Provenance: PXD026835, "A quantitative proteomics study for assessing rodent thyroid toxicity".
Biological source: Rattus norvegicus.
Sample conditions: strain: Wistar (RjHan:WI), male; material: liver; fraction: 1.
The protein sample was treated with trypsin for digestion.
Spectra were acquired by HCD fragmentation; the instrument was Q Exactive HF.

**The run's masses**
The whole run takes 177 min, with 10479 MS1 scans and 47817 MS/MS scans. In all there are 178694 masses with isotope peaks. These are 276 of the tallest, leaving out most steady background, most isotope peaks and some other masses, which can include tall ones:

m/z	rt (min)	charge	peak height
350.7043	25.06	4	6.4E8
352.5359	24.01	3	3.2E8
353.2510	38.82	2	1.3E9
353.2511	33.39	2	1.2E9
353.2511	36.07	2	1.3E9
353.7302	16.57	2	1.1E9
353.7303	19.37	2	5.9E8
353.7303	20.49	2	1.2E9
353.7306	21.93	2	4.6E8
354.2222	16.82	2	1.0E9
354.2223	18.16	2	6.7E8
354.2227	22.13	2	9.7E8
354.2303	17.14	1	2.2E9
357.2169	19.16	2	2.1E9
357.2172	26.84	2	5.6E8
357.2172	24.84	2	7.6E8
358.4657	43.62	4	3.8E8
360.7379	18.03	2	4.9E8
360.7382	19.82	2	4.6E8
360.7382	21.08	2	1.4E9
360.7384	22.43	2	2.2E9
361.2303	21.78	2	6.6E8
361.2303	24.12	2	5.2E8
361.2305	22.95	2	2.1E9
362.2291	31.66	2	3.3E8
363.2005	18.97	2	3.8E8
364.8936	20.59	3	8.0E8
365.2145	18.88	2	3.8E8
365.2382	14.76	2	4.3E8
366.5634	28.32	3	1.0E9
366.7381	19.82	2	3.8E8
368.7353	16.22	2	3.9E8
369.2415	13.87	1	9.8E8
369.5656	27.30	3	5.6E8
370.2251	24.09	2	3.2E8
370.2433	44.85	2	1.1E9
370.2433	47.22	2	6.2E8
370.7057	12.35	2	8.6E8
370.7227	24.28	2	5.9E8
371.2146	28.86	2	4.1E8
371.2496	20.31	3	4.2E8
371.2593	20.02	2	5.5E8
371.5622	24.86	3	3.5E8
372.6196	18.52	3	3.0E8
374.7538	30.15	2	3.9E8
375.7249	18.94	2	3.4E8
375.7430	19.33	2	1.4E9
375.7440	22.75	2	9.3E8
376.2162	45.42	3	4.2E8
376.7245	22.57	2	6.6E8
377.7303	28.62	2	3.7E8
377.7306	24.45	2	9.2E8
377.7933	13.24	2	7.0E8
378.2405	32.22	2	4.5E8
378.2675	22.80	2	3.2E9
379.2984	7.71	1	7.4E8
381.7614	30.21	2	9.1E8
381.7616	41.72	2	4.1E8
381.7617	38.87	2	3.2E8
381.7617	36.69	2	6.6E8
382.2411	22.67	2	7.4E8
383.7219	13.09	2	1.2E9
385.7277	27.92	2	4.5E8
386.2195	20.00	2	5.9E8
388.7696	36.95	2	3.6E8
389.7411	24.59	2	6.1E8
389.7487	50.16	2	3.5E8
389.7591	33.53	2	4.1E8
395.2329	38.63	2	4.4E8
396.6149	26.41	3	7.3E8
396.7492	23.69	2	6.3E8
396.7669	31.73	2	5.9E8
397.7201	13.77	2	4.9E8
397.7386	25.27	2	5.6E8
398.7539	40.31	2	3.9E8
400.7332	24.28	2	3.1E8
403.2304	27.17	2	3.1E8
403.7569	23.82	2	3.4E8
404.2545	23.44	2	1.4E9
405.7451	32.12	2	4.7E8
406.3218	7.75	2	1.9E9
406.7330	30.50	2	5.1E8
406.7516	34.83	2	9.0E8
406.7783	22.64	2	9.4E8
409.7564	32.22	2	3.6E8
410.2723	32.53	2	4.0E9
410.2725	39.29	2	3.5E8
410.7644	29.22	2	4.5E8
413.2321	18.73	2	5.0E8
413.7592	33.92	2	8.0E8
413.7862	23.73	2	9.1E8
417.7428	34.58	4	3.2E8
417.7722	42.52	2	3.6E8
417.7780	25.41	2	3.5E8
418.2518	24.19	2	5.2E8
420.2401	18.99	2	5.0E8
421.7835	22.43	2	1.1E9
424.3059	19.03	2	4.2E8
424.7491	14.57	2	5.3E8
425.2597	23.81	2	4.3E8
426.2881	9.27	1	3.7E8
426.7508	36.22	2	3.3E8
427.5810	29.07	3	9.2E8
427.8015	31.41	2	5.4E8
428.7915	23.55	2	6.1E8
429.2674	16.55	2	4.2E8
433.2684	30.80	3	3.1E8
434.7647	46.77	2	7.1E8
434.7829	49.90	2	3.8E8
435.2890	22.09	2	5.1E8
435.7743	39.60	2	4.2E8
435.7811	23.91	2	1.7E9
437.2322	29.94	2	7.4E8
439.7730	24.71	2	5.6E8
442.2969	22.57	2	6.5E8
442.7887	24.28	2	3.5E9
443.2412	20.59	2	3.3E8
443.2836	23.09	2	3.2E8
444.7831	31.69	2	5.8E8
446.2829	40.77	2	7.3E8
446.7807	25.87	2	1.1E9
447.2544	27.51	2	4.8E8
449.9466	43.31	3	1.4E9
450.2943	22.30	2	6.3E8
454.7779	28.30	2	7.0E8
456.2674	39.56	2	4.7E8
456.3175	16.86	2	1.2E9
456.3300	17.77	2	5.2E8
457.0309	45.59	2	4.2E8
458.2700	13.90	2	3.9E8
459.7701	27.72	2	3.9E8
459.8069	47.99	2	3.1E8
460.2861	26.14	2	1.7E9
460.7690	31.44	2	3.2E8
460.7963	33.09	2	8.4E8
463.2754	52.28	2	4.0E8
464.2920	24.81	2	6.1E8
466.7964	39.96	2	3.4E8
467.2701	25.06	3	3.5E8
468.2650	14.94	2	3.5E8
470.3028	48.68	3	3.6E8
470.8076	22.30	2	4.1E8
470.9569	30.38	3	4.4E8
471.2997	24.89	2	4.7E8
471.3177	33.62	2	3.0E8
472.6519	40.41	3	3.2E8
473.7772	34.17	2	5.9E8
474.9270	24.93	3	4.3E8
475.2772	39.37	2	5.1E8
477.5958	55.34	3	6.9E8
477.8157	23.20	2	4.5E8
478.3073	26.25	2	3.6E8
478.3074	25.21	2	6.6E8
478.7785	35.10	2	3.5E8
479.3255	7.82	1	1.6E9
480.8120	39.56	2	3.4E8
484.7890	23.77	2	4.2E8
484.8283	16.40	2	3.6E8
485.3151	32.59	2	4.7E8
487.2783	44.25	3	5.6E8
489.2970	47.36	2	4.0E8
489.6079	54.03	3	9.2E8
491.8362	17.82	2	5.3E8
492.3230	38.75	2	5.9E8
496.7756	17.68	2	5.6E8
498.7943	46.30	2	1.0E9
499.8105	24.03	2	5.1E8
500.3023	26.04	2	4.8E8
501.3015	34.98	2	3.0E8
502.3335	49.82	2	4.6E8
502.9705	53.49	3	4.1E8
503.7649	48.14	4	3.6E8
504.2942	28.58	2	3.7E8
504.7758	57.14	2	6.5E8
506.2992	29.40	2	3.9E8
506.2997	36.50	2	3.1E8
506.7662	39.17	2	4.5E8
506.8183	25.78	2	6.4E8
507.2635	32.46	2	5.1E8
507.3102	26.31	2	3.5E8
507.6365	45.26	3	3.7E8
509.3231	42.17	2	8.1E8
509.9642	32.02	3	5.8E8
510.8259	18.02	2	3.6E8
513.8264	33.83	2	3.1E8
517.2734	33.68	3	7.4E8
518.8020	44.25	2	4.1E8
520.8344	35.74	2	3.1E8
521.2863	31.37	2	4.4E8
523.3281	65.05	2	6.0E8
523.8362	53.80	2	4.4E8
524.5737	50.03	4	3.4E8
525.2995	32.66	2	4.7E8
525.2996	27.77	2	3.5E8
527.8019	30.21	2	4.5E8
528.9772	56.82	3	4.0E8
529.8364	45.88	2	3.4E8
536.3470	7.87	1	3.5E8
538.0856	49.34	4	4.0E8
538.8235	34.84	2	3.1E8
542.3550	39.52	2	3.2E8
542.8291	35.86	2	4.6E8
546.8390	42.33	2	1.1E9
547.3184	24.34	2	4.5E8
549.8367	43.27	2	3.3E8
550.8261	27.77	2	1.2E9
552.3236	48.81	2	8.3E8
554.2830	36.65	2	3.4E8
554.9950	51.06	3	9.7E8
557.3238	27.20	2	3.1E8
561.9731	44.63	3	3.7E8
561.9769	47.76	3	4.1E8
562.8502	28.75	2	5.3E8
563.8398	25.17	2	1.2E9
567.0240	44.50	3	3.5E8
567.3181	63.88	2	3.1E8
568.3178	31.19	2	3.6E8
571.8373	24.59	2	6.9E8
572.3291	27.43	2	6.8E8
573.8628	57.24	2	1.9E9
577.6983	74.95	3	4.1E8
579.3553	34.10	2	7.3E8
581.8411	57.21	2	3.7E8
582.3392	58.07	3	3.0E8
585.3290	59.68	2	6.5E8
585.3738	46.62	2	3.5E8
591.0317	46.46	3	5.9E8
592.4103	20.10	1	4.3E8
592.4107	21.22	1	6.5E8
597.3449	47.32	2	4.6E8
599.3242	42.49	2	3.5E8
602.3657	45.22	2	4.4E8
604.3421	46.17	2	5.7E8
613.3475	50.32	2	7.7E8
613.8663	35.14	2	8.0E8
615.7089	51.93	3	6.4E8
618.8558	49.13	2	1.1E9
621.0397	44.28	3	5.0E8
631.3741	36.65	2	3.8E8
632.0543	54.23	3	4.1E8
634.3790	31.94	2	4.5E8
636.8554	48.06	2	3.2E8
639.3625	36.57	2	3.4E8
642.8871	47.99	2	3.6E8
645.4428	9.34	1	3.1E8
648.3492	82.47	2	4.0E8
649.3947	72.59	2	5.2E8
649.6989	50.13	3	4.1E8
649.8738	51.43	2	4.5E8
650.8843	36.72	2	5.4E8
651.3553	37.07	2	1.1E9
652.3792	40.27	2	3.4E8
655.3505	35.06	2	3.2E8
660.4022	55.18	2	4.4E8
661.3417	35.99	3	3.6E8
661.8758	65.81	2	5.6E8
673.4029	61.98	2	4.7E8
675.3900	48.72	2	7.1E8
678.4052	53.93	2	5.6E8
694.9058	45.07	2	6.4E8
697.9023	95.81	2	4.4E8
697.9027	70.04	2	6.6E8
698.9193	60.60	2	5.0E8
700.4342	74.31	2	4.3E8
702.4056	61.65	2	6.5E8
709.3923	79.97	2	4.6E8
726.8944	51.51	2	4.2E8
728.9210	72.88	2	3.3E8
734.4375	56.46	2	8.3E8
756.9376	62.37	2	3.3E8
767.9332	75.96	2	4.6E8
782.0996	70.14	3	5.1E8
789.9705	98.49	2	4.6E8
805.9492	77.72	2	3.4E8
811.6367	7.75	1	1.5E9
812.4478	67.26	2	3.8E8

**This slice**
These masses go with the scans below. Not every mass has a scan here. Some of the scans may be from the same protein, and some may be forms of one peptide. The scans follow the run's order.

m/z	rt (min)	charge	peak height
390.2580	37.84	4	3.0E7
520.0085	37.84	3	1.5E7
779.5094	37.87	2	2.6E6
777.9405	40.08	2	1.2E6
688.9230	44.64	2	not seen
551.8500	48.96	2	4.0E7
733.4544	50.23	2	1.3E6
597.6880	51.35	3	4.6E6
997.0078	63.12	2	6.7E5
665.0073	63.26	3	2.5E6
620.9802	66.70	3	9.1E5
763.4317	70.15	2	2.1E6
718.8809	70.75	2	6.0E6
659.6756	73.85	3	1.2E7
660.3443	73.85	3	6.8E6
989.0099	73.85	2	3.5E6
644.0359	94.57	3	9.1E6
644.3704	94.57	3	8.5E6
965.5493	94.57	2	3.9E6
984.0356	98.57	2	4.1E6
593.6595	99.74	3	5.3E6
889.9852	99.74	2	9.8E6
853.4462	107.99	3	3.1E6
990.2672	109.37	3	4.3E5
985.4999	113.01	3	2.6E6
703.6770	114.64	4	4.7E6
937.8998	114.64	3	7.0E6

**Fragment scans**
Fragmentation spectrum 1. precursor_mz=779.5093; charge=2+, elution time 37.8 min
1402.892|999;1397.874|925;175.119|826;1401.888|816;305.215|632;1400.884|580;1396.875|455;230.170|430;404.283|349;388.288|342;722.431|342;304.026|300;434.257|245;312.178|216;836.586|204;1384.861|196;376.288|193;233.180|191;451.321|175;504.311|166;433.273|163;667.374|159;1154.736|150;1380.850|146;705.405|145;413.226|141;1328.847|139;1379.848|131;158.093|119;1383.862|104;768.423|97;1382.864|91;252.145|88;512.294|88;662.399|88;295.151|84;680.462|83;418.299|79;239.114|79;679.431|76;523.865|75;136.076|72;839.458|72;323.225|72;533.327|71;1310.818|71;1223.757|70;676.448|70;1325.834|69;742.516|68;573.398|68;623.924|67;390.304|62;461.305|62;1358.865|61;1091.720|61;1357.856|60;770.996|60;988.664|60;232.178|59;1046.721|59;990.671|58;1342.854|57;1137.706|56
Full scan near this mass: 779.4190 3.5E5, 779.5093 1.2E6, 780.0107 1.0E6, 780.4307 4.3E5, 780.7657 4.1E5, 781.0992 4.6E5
Best hit: (+304.21)-VK(+304.21)PLSIHR (95%)
Source protein: Deubiquitinase DESI2 (Desi2, A0A8I6AER3)
Matched peaks:
158.093 y1-NH3
175.119 y1
295.151 y2-NH3
305.215 tag ion
312.178 y2
376.288 a1
404.283 b1
512.294 y4
523.865 b4++
623.924 b6++
705.405 y6-NH3
722.431 y6
770.996 parent-NH3++
836.586 b2
1046.721 b4
1137.706 y7-NH3
1154.736 y7

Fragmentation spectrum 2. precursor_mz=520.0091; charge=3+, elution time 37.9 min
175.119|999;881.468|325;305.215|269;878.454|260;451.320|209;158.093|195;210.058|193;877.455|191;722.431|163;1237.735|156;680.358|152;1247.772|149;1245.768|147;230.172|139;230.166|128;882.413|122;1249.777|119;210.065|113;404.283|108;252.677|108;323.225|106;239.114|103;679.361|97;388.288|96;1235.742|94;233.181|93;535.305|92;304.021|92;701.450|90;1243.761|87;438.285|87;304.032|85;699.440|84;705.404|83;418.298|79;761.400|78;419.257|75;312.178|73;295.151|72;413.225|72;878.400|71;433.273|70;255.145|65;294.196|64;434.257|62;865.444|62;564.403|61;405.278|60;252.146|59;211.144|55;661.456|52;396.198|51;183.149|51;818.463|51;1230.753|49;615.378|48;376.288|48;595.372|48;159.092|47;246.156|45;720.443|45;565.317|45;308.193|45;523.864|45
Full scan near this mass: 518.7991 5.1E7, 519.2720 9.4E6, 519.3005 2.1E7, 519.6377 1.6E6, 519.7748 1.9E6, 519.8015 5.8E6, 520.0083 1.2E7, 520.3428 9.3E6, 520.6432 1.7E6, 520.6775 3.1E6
The same neutral mass as scan 1, at another charge and at about the same time. Shared peaks include scan 1's b1, b4++, y1, y2 and y6.
Best hit: (+304.21)-VK(+304.21)PLSIHR (98%)
Source protein: Deubiquitinase DESI2 (Desi2, A0A8I6AER3)
Matched peaks:
158.093 y1-NH3
175.119 y1
295.151 y2-NH3
305.215 tag ion
312.178 y2
376.288 a1
404.283 b1
523.864 b4++
705.404 y6-NH3
722.431 y6

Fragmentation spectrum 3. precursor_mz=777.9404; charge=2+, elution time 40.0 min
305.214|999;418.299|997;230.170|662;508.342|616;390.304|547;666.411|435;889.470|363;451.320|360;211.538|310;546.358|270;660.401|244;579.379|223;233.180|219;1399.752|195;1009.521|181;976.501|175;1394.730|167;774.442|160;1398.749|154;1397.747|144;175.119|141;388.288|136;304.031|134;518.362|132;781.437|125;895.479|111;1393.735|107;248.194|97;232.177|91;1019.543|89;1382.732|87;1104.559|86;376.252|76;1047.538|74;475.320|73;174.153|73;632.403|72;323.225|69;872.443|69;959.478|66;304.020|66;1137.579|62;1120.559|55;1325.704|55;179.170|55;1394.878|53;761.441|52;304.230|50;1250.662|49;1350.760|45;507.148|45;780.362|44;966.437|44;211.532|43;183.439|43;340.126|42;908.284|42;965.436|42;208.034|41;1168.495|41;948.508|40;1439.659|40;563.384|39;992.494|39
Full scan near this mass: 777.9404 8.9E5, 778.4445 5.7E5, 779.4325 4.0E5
Best hit: (+304.21)-LQNNDSAGK(+304.21) (99%)
Source protein: Serine and arginine rich splicing factor 4 (Srsf4, G3V798)
Matched peaks:
305.214 tag ion
390.304 a1
418.299 b1
451.320 y1
508.342 y2
518.362 a2
546.358 b2
579.379 y3
632.403 a3
660.401 b3
666.411 y4
774.442 b4
781.437 y5
872.443 b5-NH3
889.470 b5
895.479 y6
948.508 a6
959.478 b6-NH3
976.501 b6
992.494 y7-NH3
1009.521 y7
1019.543 a7
1047.538 b7
1104.559 b8
1120.559 y8-NH3
1137.579 y8

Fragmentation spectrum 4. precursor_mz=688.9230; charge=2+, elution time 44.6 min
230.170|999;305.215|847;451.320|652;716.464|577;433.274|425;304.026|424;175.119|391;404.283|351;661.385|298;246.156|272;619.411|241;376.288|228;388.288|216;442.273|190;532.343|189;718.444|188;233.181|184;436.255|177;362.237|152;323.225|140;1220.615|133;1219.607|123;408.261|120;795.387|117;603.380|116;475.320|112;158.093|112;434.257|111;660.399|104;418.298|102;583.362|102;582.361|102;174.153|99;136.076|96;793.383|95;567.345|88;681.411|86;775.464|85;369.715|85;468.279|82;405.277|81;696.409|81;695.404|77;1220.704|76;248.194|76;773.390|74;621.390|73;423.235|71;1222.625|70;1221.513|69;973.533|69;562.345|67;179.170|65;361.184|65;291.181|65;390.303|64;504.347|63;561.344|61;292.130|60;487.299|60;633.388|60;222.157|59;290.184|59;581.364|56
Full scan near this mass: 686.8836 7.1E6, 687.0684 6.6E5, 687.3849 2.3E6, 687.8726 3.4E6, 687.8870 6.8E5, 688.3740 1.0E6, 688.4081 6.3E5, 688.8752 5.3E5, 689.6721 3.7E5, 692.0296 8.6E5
Best hit: (+304.21)-QVEPPAK(+304.21) (60%); alternatively other (40%)
Source protein: Elongation factor 1-delta (Eef1d, Q68FR9), if the peptide is right
Matched peaks:
305.215 tag ion
405.277 a1
433.274 b1
451.320 y1
504.347 a2
532.343 b2
619.411 y3
633.388 a3
661.385 b3
716.464 y4

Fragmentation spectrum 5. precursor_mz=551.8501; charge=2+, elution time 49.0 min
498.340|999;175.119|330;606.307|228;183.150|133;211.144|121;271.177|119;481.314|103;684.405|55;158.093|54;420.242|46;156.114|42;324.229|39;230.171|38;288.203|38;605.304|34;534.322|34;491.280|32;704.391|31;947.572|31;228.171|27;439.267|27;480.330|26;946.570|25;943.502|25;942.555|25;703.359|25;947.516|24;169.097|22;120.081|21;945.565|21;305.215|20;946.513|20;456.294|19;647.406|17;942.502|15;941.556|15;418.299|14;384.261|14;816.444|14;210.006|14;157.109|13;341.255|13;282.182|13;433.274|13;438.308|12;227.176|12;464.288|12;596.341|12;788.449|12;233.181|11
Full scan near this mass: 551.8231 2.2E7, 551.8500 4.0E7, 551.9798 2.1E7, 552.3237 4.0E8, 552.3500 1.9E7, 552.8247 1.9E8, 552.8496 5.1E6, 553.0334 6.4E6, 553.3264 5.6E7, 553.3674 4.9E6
Best hit: (+304.21)-QTLPAIR (95%)
Source protein: Formimidoyltransferase-cyclodeaminase (Ftcd, O88618)
Matched peaks:
157.109 y1-H2O
158.093 y1-NH3
175.119 y1
271.177 y2-NH3
282.182 int(LPA)
288.203 y2
305.215 tag ion
433.274 b1
439.267 y4-NH3
456.294 y4
534.322 b2
647.406 b3
Another precursor seems to contribute: (+304.21)-DADPILR, 2+, precursor 552.32. Ions: b2 491.280, y4 498.340, b3 606.307, y6 684.405, b4 703.359, b5 816.444

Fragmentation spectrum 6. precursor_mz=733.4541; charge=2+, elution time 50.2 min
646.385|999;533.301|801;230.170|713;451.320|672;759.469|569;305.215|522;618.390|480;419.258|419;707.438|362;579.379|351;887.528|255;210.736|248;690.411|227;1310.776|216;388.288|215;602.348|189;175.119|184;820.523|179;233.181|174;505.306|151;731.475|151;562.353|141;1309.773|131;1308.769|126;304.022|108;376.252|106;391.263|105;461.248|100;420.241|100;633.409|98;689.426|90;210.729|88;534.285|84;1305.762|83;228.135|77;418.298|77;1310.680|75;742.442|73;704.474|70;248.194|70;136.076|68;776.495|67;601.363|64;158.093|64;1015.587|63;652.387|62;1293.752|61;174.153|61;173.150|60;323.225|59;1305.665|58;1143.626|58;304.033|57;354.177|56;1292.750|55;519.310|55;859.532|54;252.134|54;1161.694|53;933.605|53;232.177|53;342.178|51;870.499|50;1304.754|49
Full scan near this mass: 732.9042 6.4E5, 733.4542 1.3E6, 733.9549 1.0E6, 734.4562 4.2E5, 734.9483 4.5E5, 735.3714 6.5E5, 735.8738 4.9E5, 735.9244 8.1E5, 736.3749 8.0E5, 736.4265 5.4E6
Best hit: (+304.21)-NNLIQQK(+304.21) (99%)
Source protein: Muscleblind-like protein 2 (Mbnl2, F2Z3T4) (or a close relative)
Matched peaks:
228.135 int(NL)
305.215 tag ion
391.263 a1
419.258 b1
451.320 y1
505.306 a2
533.301 b2
562.353 y2-NH3
579.379 y2
618.390 a3
646.385 b3
689.426 y3-H2O
690.411 y3-NH3
707.438 y3
731.475 a4
742.442 b4-NH3
759.469 b4
820.523 y4
859.532 a5
870.499 b5-NH3
887.528 b5
933.605 y5
1015.587 b6

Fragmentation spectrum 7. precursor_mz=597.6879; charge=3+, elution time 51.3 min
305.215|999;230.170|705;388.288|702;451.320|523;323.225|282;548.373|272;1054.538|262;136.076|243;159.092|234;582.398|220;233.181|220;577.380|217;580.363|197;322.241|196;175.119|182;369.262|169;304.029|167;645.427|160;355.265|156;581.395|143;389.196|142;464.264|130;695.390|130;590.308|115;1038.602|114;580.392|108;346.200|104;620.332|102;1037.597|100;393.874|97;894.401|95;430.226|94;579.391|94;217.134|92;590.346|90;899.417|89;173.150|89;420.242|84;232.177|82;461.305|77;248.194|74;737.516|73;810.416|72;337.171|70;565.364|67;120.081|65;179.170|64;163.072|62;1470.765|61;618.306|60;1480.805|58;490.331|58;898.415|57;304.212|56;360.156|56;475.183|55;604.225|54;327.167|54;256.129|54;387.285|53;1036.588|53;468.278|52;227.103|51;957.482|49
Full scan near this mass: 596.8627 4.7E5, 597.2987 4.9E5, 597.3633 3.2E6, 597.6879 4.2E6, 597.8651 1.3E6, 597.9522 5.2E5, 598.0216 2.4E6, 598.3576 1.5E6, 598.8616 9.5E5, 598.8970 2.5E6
Best hit: (+304.21)-K(+304.21)PFDDEK(+304.21) (99%)
Source protein: Glutathione S-transferase alpha-5 (Gsta5, P46418)
Matched peaks:
120.081 F immonium
305.215 tag ion
369.262 b1++
451.320 y1
580.363 y2
695.390 y3
737.516 b1
810.416 y4
957.482 y5
1054.538 y6

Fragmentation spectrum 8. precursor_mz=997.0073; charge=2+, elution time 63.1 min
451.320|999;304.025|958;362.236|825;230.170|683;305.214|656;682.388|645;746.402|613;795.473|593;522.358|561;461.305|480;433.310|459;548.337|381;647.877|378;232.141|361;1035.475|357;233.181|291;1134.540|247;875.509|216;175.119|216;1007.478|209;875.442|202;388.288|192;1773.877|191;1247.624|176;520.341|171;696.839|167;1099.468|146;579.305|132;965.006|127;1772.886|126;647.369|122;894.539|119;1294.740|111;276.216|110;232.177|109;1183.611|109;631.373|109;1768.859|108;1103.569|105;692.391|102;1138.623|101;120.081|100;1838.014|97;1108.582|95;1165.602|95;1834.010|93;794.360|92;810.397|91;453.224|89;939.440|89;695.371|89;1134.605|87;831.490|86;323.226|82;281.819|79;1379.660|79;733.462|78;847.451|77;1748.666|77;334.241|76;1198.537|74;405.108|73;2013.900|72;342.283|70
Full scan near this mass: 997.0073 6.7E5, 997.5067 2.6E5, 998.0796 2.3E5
Best hit: (+304.21)-GVSM(+15.99)DEC(+57.02)VLC(+57.02)AK(+304.21) (99%)
Source protein: Formimidoyltransferase-cyclodeaminase (Ftcd, O88618)
Matched peaks:
305.214 tag ion
334.241 a1
362.236 b1
405.108 int(DEC(+57.02))
433.310 a2
451.320 y1
461.305 b2
520.341 a3
522.358 y2
548.337 b3
631.373 b4-CH4SO
682.388 y3
695.371 b4
746.402 b5-CH4SO
795.473 y4
810.397 b5
875.442 b6-CH4SO
894.539 y5
939.440 b6
965.006 parent-CH4SO++
1035.475 b7-CH4SO
1099.468 b7
1134.540 b8-CH4SO
1165.602 y7-H2O
1183.611 y7
1198.537 b8
1247.624 b9-CH4SO

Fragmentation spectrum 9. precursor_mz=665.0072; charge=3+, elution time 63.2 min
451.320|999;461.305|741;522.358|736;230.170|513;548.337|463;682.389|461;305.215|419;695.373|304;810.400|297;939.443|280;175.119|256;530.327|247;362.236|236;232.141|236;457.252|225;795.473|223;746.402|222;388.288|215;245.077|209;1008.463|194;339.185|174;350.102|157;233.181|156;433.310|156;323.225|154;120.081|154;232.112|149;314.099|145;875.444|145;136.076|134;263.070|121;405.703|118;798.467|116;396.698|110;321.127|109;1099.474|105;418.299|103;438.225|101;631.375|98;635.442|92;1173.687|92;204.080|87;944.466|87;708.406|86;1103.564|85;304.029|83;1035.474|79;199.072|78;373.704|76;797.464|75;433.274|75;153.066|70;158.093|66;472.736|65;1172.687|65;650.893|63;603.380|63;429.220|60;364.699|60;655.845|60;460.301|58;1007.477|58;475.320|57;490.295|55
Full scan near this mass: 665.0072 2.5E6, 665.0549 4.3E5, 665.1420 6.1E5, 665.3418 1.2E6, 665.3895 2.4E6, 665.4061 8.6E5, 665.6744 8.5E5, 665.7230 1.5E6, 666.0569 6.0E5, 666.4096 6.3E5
The same neutral mass as scan 8, in a different charge state and at about the same time. Shared peaks include that scan's b4, b5, b6, b7, y1, y2, y3 and y4.
Best hit: (+304.21)-GVSM(+15.99)DEC(+57.02)VLC(+57.02)AK(+304.21) (99%)
Source protein: Formimidoyltransferase-cyclodeaminase (Ftcd, O88618)
Matched peaks:
245.077 int(DE)
263.070 int(M(+15.99)D)
305.215 tag ion
350.102 int(SM(+15.99)D)
362.236 b1
433.310 a2
451.320 y1
461.305 b2
522.358 y2
530.327 b3-H2O
548.337 b3
631.375 b4-CH4SO
682.389 y3
695.373 b4
746.402 b5-CH4SO
795.473 y4
810.400 b5
875.444 b6-CH4SO
939.443 b6
1035.474 b7-CH4SO
1099.474 b7

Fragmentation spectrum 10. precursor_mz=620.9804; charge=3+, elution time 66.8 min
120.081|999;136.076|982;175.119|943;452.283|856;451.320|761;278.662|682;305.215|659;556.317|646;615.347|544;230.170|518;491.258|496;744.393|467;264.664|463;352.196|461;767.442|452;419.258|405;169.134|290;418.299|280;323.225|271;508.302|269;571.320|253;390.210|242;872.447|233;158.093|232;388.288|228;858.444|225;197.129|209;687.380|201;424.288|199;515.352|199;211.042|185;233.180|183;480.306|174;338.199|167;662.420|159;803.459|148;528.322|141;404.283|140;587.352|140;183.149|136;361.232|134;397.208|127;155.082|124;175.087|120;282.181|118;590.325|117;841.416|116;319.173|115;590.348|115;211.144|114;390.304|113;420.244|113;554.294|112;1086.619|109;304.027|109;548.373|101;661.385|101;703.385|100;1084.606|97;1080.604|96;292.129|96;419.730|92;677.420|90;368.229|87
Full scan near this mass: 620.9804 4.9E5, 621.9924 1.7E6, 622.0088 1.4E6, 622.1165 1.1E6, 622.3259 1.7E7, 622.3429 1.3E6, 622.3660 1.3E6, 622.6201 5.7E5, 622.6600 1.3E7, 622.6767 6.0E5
Best hit: (+304.21)-FYEQMNGPVTAGSR (99%)
Source protein: Elongation factor 1-delta (Eef1d, Q68FR9)
Matched peaks:
120.081 F immonium
136.076 Y immonium
158.093 y1-NH3
175.119 y1
305.215 tag ion
319.173 y3
390.210 y4
424.288 a1
452.283 b1
491.258 y5
587.352 a2
590.325 y6
615.347 b2
687.380 y7
744.393 b3
841.416 y9-NH3
858.444 y9
872.447 b4

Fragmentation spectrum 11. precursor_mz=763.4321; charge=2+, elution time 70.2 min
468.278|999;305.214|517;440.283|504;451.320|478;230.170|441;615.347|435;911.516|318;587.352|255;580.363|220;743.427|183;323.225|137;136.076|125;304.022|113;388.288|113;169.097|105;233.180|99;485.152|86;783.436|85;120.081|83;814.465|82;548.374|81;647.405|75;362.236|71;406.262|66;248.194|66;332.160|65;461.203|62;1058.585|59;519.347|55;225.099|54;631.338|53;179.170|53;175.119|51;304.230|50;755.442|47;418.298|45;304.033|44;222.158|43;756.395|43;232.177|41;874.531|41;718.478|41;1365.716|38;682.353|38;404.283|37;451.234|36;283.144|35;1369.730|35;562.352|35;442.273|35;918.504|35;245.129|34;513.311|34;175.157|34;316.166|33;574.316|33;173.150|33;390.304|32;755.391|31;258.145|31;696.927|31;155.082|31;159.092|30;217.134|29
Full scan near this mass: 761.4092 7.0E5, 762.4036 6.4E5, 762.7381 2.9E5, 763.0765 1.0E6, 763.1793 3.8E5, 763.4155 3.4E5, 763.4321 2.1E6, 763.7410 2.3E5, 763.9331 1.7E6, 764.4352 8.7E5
Best hit: (+304.21)-YFPAYEK(+304.21) (99%)
Source protein: Glutathione S-transferase alpha-5 (Gsta5, P46418)
Matched peaks:
120.081 F immonium
136.076 Y immonium
169.097 int(PA)
217.134 int(FP-CO)
245.129 int(FP)
305.214 tag ion
316.166 int(FPA)
332.160 int(PAY)
440.283 a1
451.320 y1
461.203 int(PAYE)
468.278 b1
562.352 y2-H2O
580.363 y2
587.352 a2
615.347 b2
743.427 y3
755.442 a4
783.436 b4
814.465 y4
911.516 y5
1058.585 y6

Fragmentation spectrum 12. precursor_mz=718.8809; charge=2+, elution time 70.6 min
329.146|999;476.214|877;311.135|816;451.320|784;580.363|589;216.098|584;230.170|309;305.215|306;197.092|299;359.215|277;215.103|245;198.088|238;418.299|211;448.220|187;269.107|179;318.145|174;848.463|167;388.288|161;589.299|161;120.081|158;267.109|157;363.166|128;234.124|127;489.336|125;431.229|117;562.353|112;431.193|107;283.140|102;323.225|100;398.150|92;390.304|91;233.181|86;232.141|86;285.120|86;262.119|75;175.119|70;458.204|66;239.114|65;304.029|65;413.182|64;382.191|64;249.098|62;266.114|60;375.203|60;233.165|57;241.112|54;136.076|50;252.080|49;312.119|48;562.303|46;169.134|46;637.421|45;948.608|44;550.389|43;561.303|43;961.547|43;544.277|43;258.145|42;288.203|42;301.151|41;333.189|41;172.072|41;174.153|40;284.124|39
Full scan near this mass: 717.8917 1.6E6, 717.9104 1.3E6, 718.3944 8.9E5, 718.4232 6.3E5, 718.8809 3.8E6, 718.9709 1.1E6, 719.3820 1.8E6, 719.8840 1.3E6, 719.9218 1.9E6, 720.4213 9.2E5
Best hit: (+42.01)-ATNFLMHEK(+304.21) (99%)
Source protein: Elongation factor 1-delta (Eef1d, Q68FR9)
Matched peaks:
120.081 F immonium
197.092 b2-H2O
198.088 int(TN-H2O)
215.103 b2
216.098 int(TN)
234.124 int(NF-CO)
239.114 int(HE-CO)
241.112 int(MH-CO)
249.098 int(HE-H2O)
262.119 int(NF)
267.109 int(HE)
269.107 int(MH)
301.151 a3
305.215 tag ion
311.135 b3-H2O
312.119 b3-NH3
329.146 b3
363.166 int(TNF)
375.203 int(NFL)
382.191 int(LMH)
398.150 int(MHE)
448.220 a4
451.320 y1
458.204 b4-H2O
476.214 b4
561.303 a5
562.353 y2-H2O
580.363 y2
589.299 b5
848.463 y4
961.547 y5

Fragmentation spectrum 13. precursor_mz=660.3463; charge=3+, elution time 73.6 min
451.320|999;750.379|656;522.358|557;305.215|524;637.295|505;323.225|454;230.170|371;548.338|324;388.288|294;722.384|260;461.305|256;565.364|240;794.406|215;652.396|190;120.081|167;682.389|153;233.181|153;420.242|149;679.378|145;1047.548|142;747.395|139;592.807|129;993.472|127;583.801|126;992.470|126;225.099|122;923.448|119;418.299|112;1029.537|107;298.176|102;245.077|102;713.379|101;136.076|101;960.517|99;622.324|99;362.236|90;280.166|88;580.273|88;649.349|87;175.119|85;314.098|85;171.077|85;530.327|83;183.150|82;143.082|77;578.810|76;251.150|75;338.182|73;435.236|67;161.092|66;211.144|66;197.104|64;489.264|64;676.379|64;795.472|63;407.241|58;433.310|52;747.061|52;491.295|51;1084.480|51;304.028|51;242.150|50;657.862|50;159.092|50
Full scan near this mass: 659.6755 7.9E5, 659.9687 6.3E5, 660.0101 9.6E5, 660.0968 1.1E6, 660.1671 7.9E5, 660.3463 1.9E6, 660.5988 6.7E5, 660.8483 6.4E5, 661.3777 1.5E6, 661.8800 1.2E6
Best hit: (+304.21)-GVSMDEC(+57.02)VLC(+57.02)AK(+304.21) isolated at M+2 (99%)
Source protein: Formimidoyltransferase-cyclodeaminase (Ftcd, O88618)
Matched peaks:
305.215 tag ion
362.236 b1
433.310 a2
451.320 y1
461.305 b2
522.358 y2
530.327 b3-H2O
548.338 b3
583.801 y7-NH3++
679.378 b4
682.389 y3
794.406 b5
795.472 y4
923.448 b6

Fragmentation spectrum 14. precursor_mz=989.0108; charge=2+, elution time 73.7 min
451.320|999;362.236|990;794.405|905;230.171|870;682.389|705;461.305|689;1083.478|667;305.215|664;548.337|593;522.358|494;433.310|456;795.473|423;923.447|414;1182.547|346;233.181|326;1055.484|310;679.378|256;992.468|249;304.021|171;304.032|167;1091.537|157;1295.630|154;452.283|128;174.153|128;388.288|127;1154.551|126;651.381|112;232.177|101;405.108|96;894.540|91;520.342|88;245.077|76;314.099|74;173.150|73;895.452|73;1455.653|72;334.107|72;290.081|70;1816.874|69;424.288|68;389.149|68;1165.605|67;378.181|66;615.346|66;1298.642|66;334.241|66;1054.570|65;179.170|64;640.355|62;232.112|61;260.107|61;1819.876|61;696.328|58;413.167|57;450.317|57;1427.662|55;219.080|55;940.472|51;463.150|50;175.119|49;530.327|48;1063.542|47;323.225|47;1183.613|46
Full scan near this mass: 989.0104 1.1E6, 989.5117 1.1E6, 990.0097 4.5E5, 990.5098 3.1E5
Compared with scan 9, this peptide measures about 15.99 Da lighter. The peaks in common include that scan's b1, b2, b3, y1, y2, y3 and y4. Moved by the same mass: that scan's b4 to 679.378, b5 to 794.405, b6 to 923.447, b7 to 1083.478.
Best hit: (+304.21)-GVSMDEC(+57.02)VLC(+57.02)AK(+304.21) (99%)
Source protein: Formimidoyltransferase-cyclodeaminase (Ftcd, O88618)
Matched peaks:
219.080 int(SM)
232.112 int(C(+57.02)V-CO)
245.077 int(DE)
260.107 int(C(+57.02)V)
290.081 int(EC(+57.02))
305.215 tag ion
334.107 int(SMD)
334.241 a1
362.236 b1
389.149 int(EC(+57.02)V)
405.108 int(DEC(+57.02))
433.310 a2
451.320 y1
461.305 b2
463.150 int(SMDE)
520.342 a3
522.358 y2
530.327 b3-H2O
548.337 b3
651.381 a4
679.378 b4
682.389 y3
794.405 b5
795.473 y4
894.540 y5
895.452 a6
923.447 b6
1054.570 y6
1055.484 a7
1083.478 b7
1154.551 a8
1165.605 y7-H2O
1182.547 b8
1183.613 y7
1295.630 b9
1298.642 y8
1427.662 a10
1455.653 b10

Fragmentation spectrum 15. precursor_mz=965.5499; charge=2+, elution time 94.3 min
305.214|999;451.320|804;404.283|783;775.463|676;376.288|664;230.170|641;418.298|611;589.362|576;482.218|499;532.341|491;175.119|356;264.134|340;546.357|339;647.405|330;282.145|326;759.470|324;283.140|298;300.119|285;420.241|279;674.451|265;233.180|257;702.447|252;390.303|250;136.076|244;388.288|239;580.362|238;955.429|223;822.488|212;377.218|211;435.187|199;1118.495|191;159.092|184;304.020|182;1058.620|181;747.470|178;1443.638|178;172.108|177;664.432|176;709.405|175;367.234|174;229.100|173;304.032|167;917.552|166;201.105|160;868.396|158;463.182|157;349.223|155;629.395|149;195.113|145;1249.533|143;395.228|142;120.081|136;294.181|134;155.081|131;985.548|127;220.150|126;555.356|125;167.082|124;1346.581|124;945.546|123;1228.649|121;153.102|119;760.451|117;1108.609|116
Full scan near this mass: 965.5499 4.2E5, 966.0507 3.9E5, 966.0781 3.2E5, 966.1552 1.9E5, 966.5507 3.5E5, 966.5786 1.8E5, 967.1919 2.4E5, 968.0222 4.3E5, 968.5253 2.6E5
Best hit: (+304.21)-VQGIGWYLEEK(+304.21) (99%)
Source protein: Formimidoyltransferase-cyclodeaminase (Ftcd, O88618)
Matched peaks:
136.076 Y immonium
159.092 W immonium
305.214 tag ion
376.288 a1
404.283 b1
451.320 y1
532.341 b2
580.362 y2
589.362 b3
674.451 a4
702.447 b4
709.405 y3
759.470 b5
822.488 y4
917.552 a6
945.546 b6
985.548 y5
1108.609 b7
1228.649 y7

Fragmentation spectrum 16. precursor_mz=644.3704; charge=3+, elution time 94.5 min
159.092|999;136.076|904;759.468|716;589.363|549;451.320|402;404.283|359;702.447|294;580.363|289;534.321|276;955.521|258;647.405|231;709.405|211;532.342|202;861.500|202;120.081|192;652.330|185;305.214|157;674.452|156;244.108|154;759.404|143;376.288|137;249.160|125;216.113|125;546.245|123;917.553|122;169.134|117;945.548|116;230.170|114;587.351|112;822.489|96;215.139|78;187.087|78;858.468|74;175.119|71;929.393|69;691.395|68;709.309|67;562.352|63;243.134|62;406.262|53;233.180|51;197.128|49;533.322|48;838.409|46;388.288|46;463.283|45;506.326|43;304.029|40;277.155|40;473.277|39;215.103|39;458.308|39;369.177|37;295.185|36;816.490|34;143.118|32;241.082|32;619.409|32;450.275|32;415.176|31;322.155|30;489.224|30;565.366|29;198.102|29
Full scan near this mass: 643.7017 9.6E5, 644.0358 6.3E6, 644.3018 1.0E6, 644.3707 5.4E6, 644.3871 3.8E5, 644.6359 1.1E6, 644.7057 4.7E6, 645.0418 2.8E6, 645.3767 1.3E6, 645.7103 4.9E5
Best hit: (+304.21)-VQGIGWYLEEK(+304.21) isolated at M+1 (99%)
Source protein: Formimidoyltransferase-cyclodeaminase (Ftcd, O88618)
Matched peaks:
136.076 Y immonium
159.092 W immonium
215.139 int(LE-CO)
216.113 int(GW-CO)
243.134 int(LE)
244.108 int(GW)
249.160 int(YL-CO)
277.155 int(YL)
305.214 tag ion
376.288 a1
404.283 b1
451.320 y1
532.342 b2
562.352 y2-H2O
580.363 y2
589.363 b3
674.452 a4
691.395 y3-H2O
702.447 b4
709.405 y3
759.468 b5
822.489 y4
917.553 a6
945.548 b6

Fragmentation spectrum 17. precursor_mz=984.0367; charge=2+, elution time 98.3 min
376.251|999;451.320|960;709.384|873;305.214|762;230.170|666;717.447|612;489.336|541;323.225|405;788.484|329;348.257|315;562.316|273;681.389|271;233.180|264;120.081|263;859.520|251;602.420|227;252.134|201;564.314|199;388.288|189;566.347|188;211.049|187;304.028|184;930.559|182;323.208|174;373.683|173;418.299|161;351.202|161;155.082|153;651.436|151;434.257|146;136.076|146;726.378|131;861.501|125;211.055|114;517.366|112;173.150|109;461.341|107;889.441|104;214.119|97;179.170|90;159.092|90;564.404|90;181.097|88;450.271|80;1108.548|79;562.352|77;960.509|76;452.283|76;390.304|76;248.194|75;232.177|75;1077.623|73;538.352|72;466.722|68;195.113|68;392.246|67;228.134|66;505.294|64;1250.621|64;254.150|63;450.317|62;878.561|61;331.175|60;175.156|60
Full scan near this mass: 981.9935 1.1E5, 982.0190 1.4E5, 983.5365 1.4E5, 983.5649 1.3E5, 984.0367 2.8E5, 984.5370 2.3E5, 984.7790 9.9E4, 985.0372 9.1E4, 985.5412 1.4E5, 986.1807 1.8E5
Best hit: (+304.21)-ALLDAAAFYC(+57.02)DK(+304.21) isolated at M+1 (99%)
Source protein: Formimidoyltransferase-cyclodeaminase (Ftcd, O88618)
Matched peaks:
120.081 F immonium
136.076 Y immonium
214.119 int(AAA)
305.214 tag ion
348.257 a1
376.251 b1
451.320 y1
461.341 a2
489.336 b2
566.347 y2
602.420 b3
717.447 b4
726.378 y3
788.484 b5
859.520 b6
889.441 y4
930.559 b7
1077.623 b8

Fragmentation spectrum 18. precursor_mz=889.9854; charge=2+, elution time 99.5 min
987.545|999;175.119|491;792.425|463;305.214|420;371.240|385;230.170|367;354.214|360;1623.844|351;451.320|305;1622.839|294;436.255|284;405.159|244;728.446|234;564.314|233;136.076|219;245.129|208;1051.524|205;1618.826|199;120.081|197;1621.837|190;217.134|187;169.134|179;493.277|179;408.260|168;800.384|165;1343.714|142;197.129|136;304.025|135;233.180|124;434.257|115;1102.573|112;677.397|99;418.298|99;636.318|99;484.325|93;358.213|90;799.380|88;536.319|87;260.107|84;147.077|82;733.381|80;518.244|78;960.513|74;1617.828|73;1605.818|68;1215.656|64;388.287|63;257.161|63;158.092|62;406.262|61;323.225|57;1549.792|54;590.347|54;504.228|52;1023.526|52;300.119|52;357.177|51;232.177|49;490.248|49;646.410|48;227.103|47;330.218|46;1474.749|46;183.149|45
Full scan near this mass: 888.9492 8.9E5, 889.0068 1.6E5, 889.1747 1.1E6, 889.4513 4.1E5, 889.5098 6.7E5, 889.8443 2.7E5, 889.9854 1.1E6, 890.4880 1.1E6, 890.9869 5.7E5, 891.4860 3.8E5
Best hit: (+304.21)-MGALDVC(+57.02)PFIPVR (99%)
Source protein: Formimidoyltransferase-cyclodeaminase (Ftcd, O88618)
Matched peaks:
120.081 F immonium
158.092 y1-NH3
169.134 int(PV-CO)
175.119 y1
197.129 int(PV)
217.134 int(PF-CO)
245.129 int(PF)
257.161 y2-NH3
260.107 int(VC(+57.02))
305.214 tag ion
354.214 y3-NH3
357.177 int(GALD)
358.213 int(PFI)
371.240 y3
405.159 int(C(+57.02)PF)
408.260 a1
436.255 b1
484.325 y4
493.277 b2
504.228 int(VC(+57.02)PF)
518.244 int(C(+57.02)PFI)
536.319 a3
564.314 b3
677.397 b4
728.446 y6
792.425 b5
987.545 y8
1023.526 a7
1051.524 b7
1102.573 y9
1215.656 y10
1343.714 y12

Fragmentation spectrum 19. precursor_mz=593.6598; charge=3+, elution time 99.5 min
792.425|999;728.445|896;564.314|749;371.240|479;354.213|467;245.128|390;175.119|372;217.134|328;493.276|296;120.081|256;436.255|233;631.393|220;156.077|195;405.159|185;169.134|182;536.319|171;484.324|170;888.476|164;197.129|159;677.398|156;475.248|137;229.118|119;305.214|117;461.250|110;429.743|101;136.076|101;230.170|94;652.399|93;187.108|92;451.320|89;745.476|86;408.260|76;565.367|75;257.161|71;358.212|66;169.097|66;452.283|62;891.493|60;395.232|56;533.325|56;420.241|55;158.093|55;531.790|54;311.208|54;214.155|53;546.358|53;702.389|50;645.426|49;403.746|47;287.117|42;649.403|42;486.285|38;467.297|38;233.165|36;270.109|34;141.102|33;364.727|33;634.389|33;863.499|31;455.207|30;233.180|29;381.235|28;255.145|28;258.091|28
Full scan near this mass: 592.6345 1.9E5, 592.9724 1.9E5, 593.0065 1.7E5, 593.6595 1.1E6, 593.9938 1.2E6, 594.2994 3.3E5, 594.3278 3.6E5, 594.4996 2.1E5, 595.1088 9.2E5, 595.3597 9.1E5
The same neutral mass as scan 18, in a different charge state and at about the same time. Recurring here: scan 18's b2, b3, b4, b5, y1, y3, y4 and y6.
Best hit: (+304.21)-MGALDVC(+57.02)PFIPVR (99%)
Source protein: Formimidoyltransferase-cyclodeaminase (Ftcd, O88618)
Matched peaks:
120.081 F immonium
158.093 y1-NH3
169.134 int(PV-CO)
175.119 y1
197.129 int(PV)
217.134 int(PF-CO)
229.118 int(LD)
245.128 int(PF)
257.161 y2-NH3
258.091 int(C(+57.02)P)
305.214 tag ion
354.213 y3-NH3
358.212 int(PFI)
364.727 y6++
371.240 y3
405.159 int(C(+57.02)PF)
408.260 a1
436.255 b1
467.297 y4-NH3
484.324 y4
493.276 b2
536.319 a3
564.314 b3
631.393 y5
649.403 a4
677.398 b4
728.445 y6
792.425 b5
863.499 a6
888.476 y7
891.493 b6

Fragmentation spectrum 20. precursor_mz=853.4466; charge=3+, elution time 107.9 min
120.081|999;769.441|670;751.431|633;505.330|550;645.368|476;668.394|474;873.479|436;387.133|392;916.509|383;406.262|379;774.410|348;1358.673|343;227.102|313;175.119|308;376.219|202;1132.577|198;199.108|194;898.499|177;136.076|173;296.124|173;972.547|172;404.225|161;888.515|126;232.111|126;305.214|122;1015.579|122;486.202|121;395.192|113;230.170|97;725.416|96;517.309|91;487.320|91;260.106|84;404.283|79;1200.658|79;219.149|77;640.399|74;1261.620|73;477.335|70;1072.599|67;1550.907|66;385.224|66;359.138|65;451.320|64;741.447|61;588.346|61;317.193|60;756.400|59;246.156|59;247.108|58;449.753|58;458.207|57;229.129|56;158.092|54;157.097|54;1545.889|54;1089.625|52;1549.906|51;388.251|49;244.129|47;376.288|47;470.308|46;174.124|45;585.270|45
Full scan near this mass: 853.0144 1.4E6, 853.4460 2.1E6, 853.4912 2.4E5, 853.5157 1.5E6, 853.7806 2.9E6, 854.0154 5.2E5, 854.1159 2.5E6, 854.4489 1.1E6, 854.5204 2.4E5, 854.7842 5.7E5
Best hit: (+304.21)-TVYTFVGQPEC(+57.02)VVEGALSAAR (99%)
Source protein: Formimidoyltransferase-cyclodeaminase (Ftcd, O88618)
Matched peaks:
120.081 F immonium
136.076 Y immonium
157.097 int(VG)
158.092 y1-NH3
175.119 y1
199.108 int(PE-CO)
227.102 int(PE)
229.129 y2-NH3
232.111 int(C(+57.02)V-CO)
246.156 y2
260.106 int(C(+57.02)V)
305.214 tag ion
317.193 y3
387.133 int(PEC(+57.02))
404.225 y4
406.262 b1
477.335 a2
486.202 int(PEC(+57.02)V)
487.320 b2-H2O
505.330 b2
517.309 y5
585.270 int(PEC(+57.02)VV)
588.346 y6
640.399 a3
645.368 y7
668.394 b3
741.447 a4
751.431 b4-H2O
756.400 y8-H2O
769.441 b4
774.410 y8
873.479 y9
888.515 a5
898.499 b5-H2O
916.509 b5
972.547 y10
1015.579 b6
1072.599 b7
1132.577 y11
1200.658 b8
1261.620 y12
1358.673 y13

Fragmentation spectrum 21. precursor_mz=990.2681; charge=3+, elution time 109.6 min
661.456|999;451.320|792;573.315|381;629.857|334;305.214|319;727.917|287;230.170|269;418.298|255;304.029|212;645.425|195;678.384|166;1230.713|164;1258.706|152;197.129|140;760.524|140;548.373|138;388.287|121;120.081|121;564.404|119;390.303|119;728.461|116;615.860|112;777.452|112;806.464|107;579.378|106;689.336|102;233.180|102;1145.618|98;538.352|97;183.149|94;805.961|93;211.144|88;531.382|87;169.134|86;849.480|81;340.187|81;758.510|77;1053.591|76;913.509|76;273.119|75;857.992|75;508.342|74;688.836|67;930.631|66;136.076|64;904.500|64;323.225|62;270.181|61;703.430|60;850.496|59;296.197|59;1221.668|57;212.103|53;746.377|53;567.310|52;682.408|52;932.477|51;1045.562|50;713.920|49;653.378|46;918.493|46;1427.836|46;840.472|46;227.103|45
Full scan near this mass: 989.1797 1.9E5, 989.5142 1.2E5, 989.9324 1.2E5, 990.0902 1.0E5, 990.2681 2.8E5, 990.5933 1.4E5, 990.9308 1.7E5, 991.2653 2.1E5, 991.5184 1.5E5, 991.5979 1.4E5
Best hit: (+304.21)-REAQELNLPVVGSQLVGLVPLK(+304.21) isolated at M+1 (99%)
Source protein: Formimidoyltransferase-cyclodeaminase (Ftcd, O88618)
Matched peaks:
169.134 int(PV-CO)
183.149 int(LP-CO)
197.129 int(PV)
211.144 int(LP)
270.181 int(LVG)
273.119 int(GSQ)
296.197 int(PVV)
305.214 tag ion
451.320 y1
564.404 y2
573.315 b7++
629.857 b8++
661.456 y3
678.384 b9++
727.917 b10++
760.524 y4
777.452 b11++
805.961 b12++
806.464 b12++ isotope
840.472 b13-H2O++
849.480 b13++
904.500 b14-H2O++
913.509 b14++
918.493 b5
930.631 y6
1145.618 b7
1230.713 a8
1258.706 b8

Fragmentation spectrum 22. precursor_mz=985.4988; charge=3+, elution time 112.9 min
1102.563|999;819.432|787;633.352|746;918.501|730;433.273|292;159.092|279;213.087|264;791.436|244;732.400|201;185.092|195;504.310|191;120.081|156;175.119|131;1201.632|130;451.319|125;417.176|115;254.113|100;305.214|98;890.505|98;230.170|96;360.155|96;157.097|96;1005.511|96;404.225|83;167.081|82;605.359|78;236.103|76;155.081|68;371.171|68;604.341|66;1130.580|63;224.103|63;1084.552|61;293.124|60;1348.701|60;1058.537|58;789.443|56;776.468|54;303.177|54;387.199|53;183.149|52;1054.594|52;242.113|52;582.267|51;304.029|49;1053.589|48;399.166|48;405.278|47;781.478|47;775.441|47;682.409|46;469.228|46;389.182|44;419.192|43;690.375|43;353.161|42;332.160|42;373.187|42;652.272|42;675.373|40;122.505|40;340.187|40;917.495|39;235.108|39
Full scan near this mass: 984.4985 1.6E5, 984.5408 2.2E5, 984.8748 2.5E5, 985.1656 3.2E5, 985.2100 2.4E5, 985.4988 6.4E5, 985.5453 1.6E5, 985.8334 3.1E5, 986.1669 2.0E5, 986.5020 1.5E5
Best hit: (+304.21)-QAEWVPDFGPSSFVPSWGATVTGAR isolated at M+1 (99%)
Source protein: Formimidoyltransferase-cyclodeaminase (Ftcd, O88618)
Matched peaks:
120.081 F immonium
155.081 int(GP)
157.097 int(PS-CO)
159.092 W immonium
167.081 int(PS-H2O)
175.119 y1
185.092 int(PS)
213.087 int(PD)
224.103 int(GPS-H2O)
235.108 int(SF)
242.113 int(GPS)
303.177 y3
305.214 tag ion
353.161 int(PSW-H2O)
360.155 int(PDF)
371.171 int(PSW)
387.199 y4-NH3
389.182 int(FGPS)
404.225 y4
405.278 a1
417.176 int(PDFG)
419.192 int(PSSF)
433.273 b1
504.310 b2
604.341 y6
605.359 a3
633.352 b3
675.373 y7
732.400 y8
791.436 a4
819.432 b4
890.505 a5
918.501 b5
1005.511 y10
1084.552 y11-H2O
1102.563 y11
1130.580 b7
1201.632 y12
1348.701 y13

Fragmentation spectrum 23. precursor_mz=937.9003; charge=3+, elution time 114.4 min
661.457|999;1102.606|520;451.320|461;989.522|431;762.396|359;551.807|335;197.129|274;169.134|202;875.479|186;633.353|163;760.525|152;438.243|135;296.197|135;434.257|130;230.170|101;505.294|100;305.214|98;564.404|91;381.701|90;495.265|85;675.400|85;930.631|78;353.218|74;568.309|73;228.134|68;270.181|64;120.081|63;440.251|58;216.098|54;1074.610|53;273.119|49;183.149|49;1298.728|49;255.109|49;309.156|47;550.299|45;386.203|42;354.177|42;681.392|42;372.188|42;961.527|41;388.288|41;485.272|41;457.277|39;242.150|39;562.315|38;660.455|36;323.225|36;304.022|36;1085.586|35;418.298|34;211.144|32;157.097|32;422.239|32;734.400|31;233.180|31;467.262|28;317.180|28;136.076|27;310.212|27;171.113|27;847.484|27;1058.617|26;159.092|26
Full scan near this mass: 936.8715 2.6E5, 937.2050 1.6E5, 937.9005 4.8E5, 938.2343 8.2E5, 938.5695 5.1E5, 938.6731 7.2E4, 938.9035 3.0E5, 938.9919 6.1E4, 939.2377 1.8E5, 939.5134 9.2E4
Best hit: (+304.21)-EAQELNLPVVGSQLVGLVPLK(+304.21) (99%)
Source protein: Formimidoyltransferase-cyclodeaminase (Ftcd, O88618)
Matched peaks:
157.097 int(VG)
169.134 int(PV-CO)
171.113 int(GL)
183.149 int(LP-CO)
197.129 int(PV)
211.144 int(LP)
216.098 int(SQ)
228.134 int(LN)
242.150 int(QL)
255.109 int(GSQ-H2O)
270.181 int(LVG)
273.119 int(GSQ)
296.197 int(PVV)
305.214 tag ion
310.212 int(LPV)
353.218 int(PVVG)
372.188 int(VGSQ)
386.203 int(GSQL)
434.257 b1
440.251 int(PVVGS)
451.320 y1
505.294 b2
564.404 y2
568.309 int(PVVGSQ)
633.353 b3
661.457 y3
734.400 a4
760.525 y4
762.396 b4
847.484 a5
875.479 b5
930.631 y6
961.527 a6
989.522 b6
1074.610 a7
1085.586 b7-NH3
1102.606 b7
1298.728 b9

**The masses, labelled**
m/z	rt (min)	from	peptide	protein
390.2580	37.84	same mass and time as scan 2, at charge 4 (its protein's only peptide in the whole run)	(+304.21)-VK(+304.21)PLSIHR	Desi2 (rests on one peptide)
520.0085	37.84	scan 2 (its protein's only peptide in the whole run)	(+304.21)-VK(+304.21)PLSIHR	Desi2 (rests on one peptide)
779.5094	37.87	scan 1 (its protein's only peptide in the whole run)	(+304.21)-VK(+304.21)PLSIHR	Desi2 (rests on one peptide)
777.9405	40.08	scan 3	(+304.21)-LQNNDSAGK(+304.21)	Srsf4
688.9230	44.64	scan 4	(+304.21)-QVEPPAK(+304.21) (uncertain)	Eef1d, if the peptide is right
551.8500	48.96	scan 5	(+304.21)-QTLPAIR	Ftcd
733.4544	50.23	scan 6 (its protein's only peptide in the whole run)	(+304.21)-NNLIQQK(+304.21)	Mbnl2 (or a close relative) (rests on one peptide)
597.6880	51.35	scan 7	(+304.21)-K(+304.21)PFDDEK(+304.21)	Gsta5
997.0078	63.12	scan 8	(+304.21)-GVSM(+15.99)DEC(+57.02)VLC(+57.02)AK(+304.21)	Ftcd
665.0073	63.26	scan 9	(+304.21)-GVSM(+15.99)DEC(+57.02)VLC(+57.02)AK(+304.21)	Ftcd
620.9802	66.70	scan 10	(+304.21)-FYEQMNGPVTAGSR	Eef1d
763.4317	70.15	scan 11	(+304.21)-YFPAYEK(+304.21)	Gsta5
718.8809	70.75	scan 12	(+42.01)-ATNFLMHEK(+304.21)	Eef1d
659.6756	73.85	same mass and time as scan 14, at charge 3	(+304.21)-GVSMDEC(+57.02)VLC(+57.02)AK(+304.21)	Ftcd
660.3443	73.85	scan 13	(+304.21)-GVSMDEC(+57.02)VLC(+57.02)AK(+304.21) isolated at M+2	Ftcd
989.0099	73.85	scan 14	(+304.21)-GVSMDEC(+57.02)VLC(+57.02)AK(+304.21)	Ftcd
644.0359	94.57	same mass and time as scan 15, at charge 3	(+304.21)-VQGIGWYLEEK(+304.21)	Ftcd
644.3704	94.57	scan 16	(+304.21)-VQGIGWYLEEK(+304.21) isolated at M+1	Ftcd
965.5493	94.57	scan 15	(+304.21)-VQGIGWYLEEK(+304.21)	Ftcd
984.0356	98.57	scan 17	(+304.21)-ALLDAAAFYC(+57.02)DK(+304.21) isolated at M+1	Ftcd
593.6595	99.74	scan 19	(+304.21)-MGALDVC(+57.02)PFIPVR	Ftcd
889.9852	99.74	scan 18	(+304.21)-MGALDVC(+57.02)PFIPVR	Ftcd
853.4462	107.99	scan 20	(+304.21)-TVYTFVGQPEC(+57.02)VVEGALSAAR	Ftcd
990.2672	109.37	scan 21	(+304.21)-REAQELNLPVVGSQLVGLVPLK(+304.21) isolated at M+1	Ftcd
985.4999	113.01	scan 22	(+304.21)-QAEWVPDFGPSSFVPSWGATVTGAR isolated at M+1	Ftcd
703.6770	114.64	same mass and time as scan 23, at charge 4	(+304.21)-EAQELNLPVVGSQLVGLVPLK(+304.21)	Ftcd
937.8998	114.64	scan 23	(+304.21)-EAQELNLPVVGSQLVGLVPLK(+304.21)	Ftcd

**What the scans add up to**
- Scans 5, 8, 9, 13, 14, 15, 16, 17, 18, 19, 20, 21, 22 and 23: 9 peptides of Formimidoyltransferase-cyclodeaminase (Ftcd, O88618). These scans cover residues 47-67, 85-109, 136-142, 155-179, 219-229 and 255-288 of its 541 residues.
- Scans 7 and 11: 2 peptides of Glutathione S-transferase alpha-5 (Gsta5, P46418). These scans cover residues 132-138 and 205-211 of its 221 residues.
- Scans 10 and 12: 2 peptides of Elongation factor 1-delta (Eef1d, Q68FR9). These scans cover residues 2-10 and 25-38 of its 281 residues. Scan 4 may belong here too.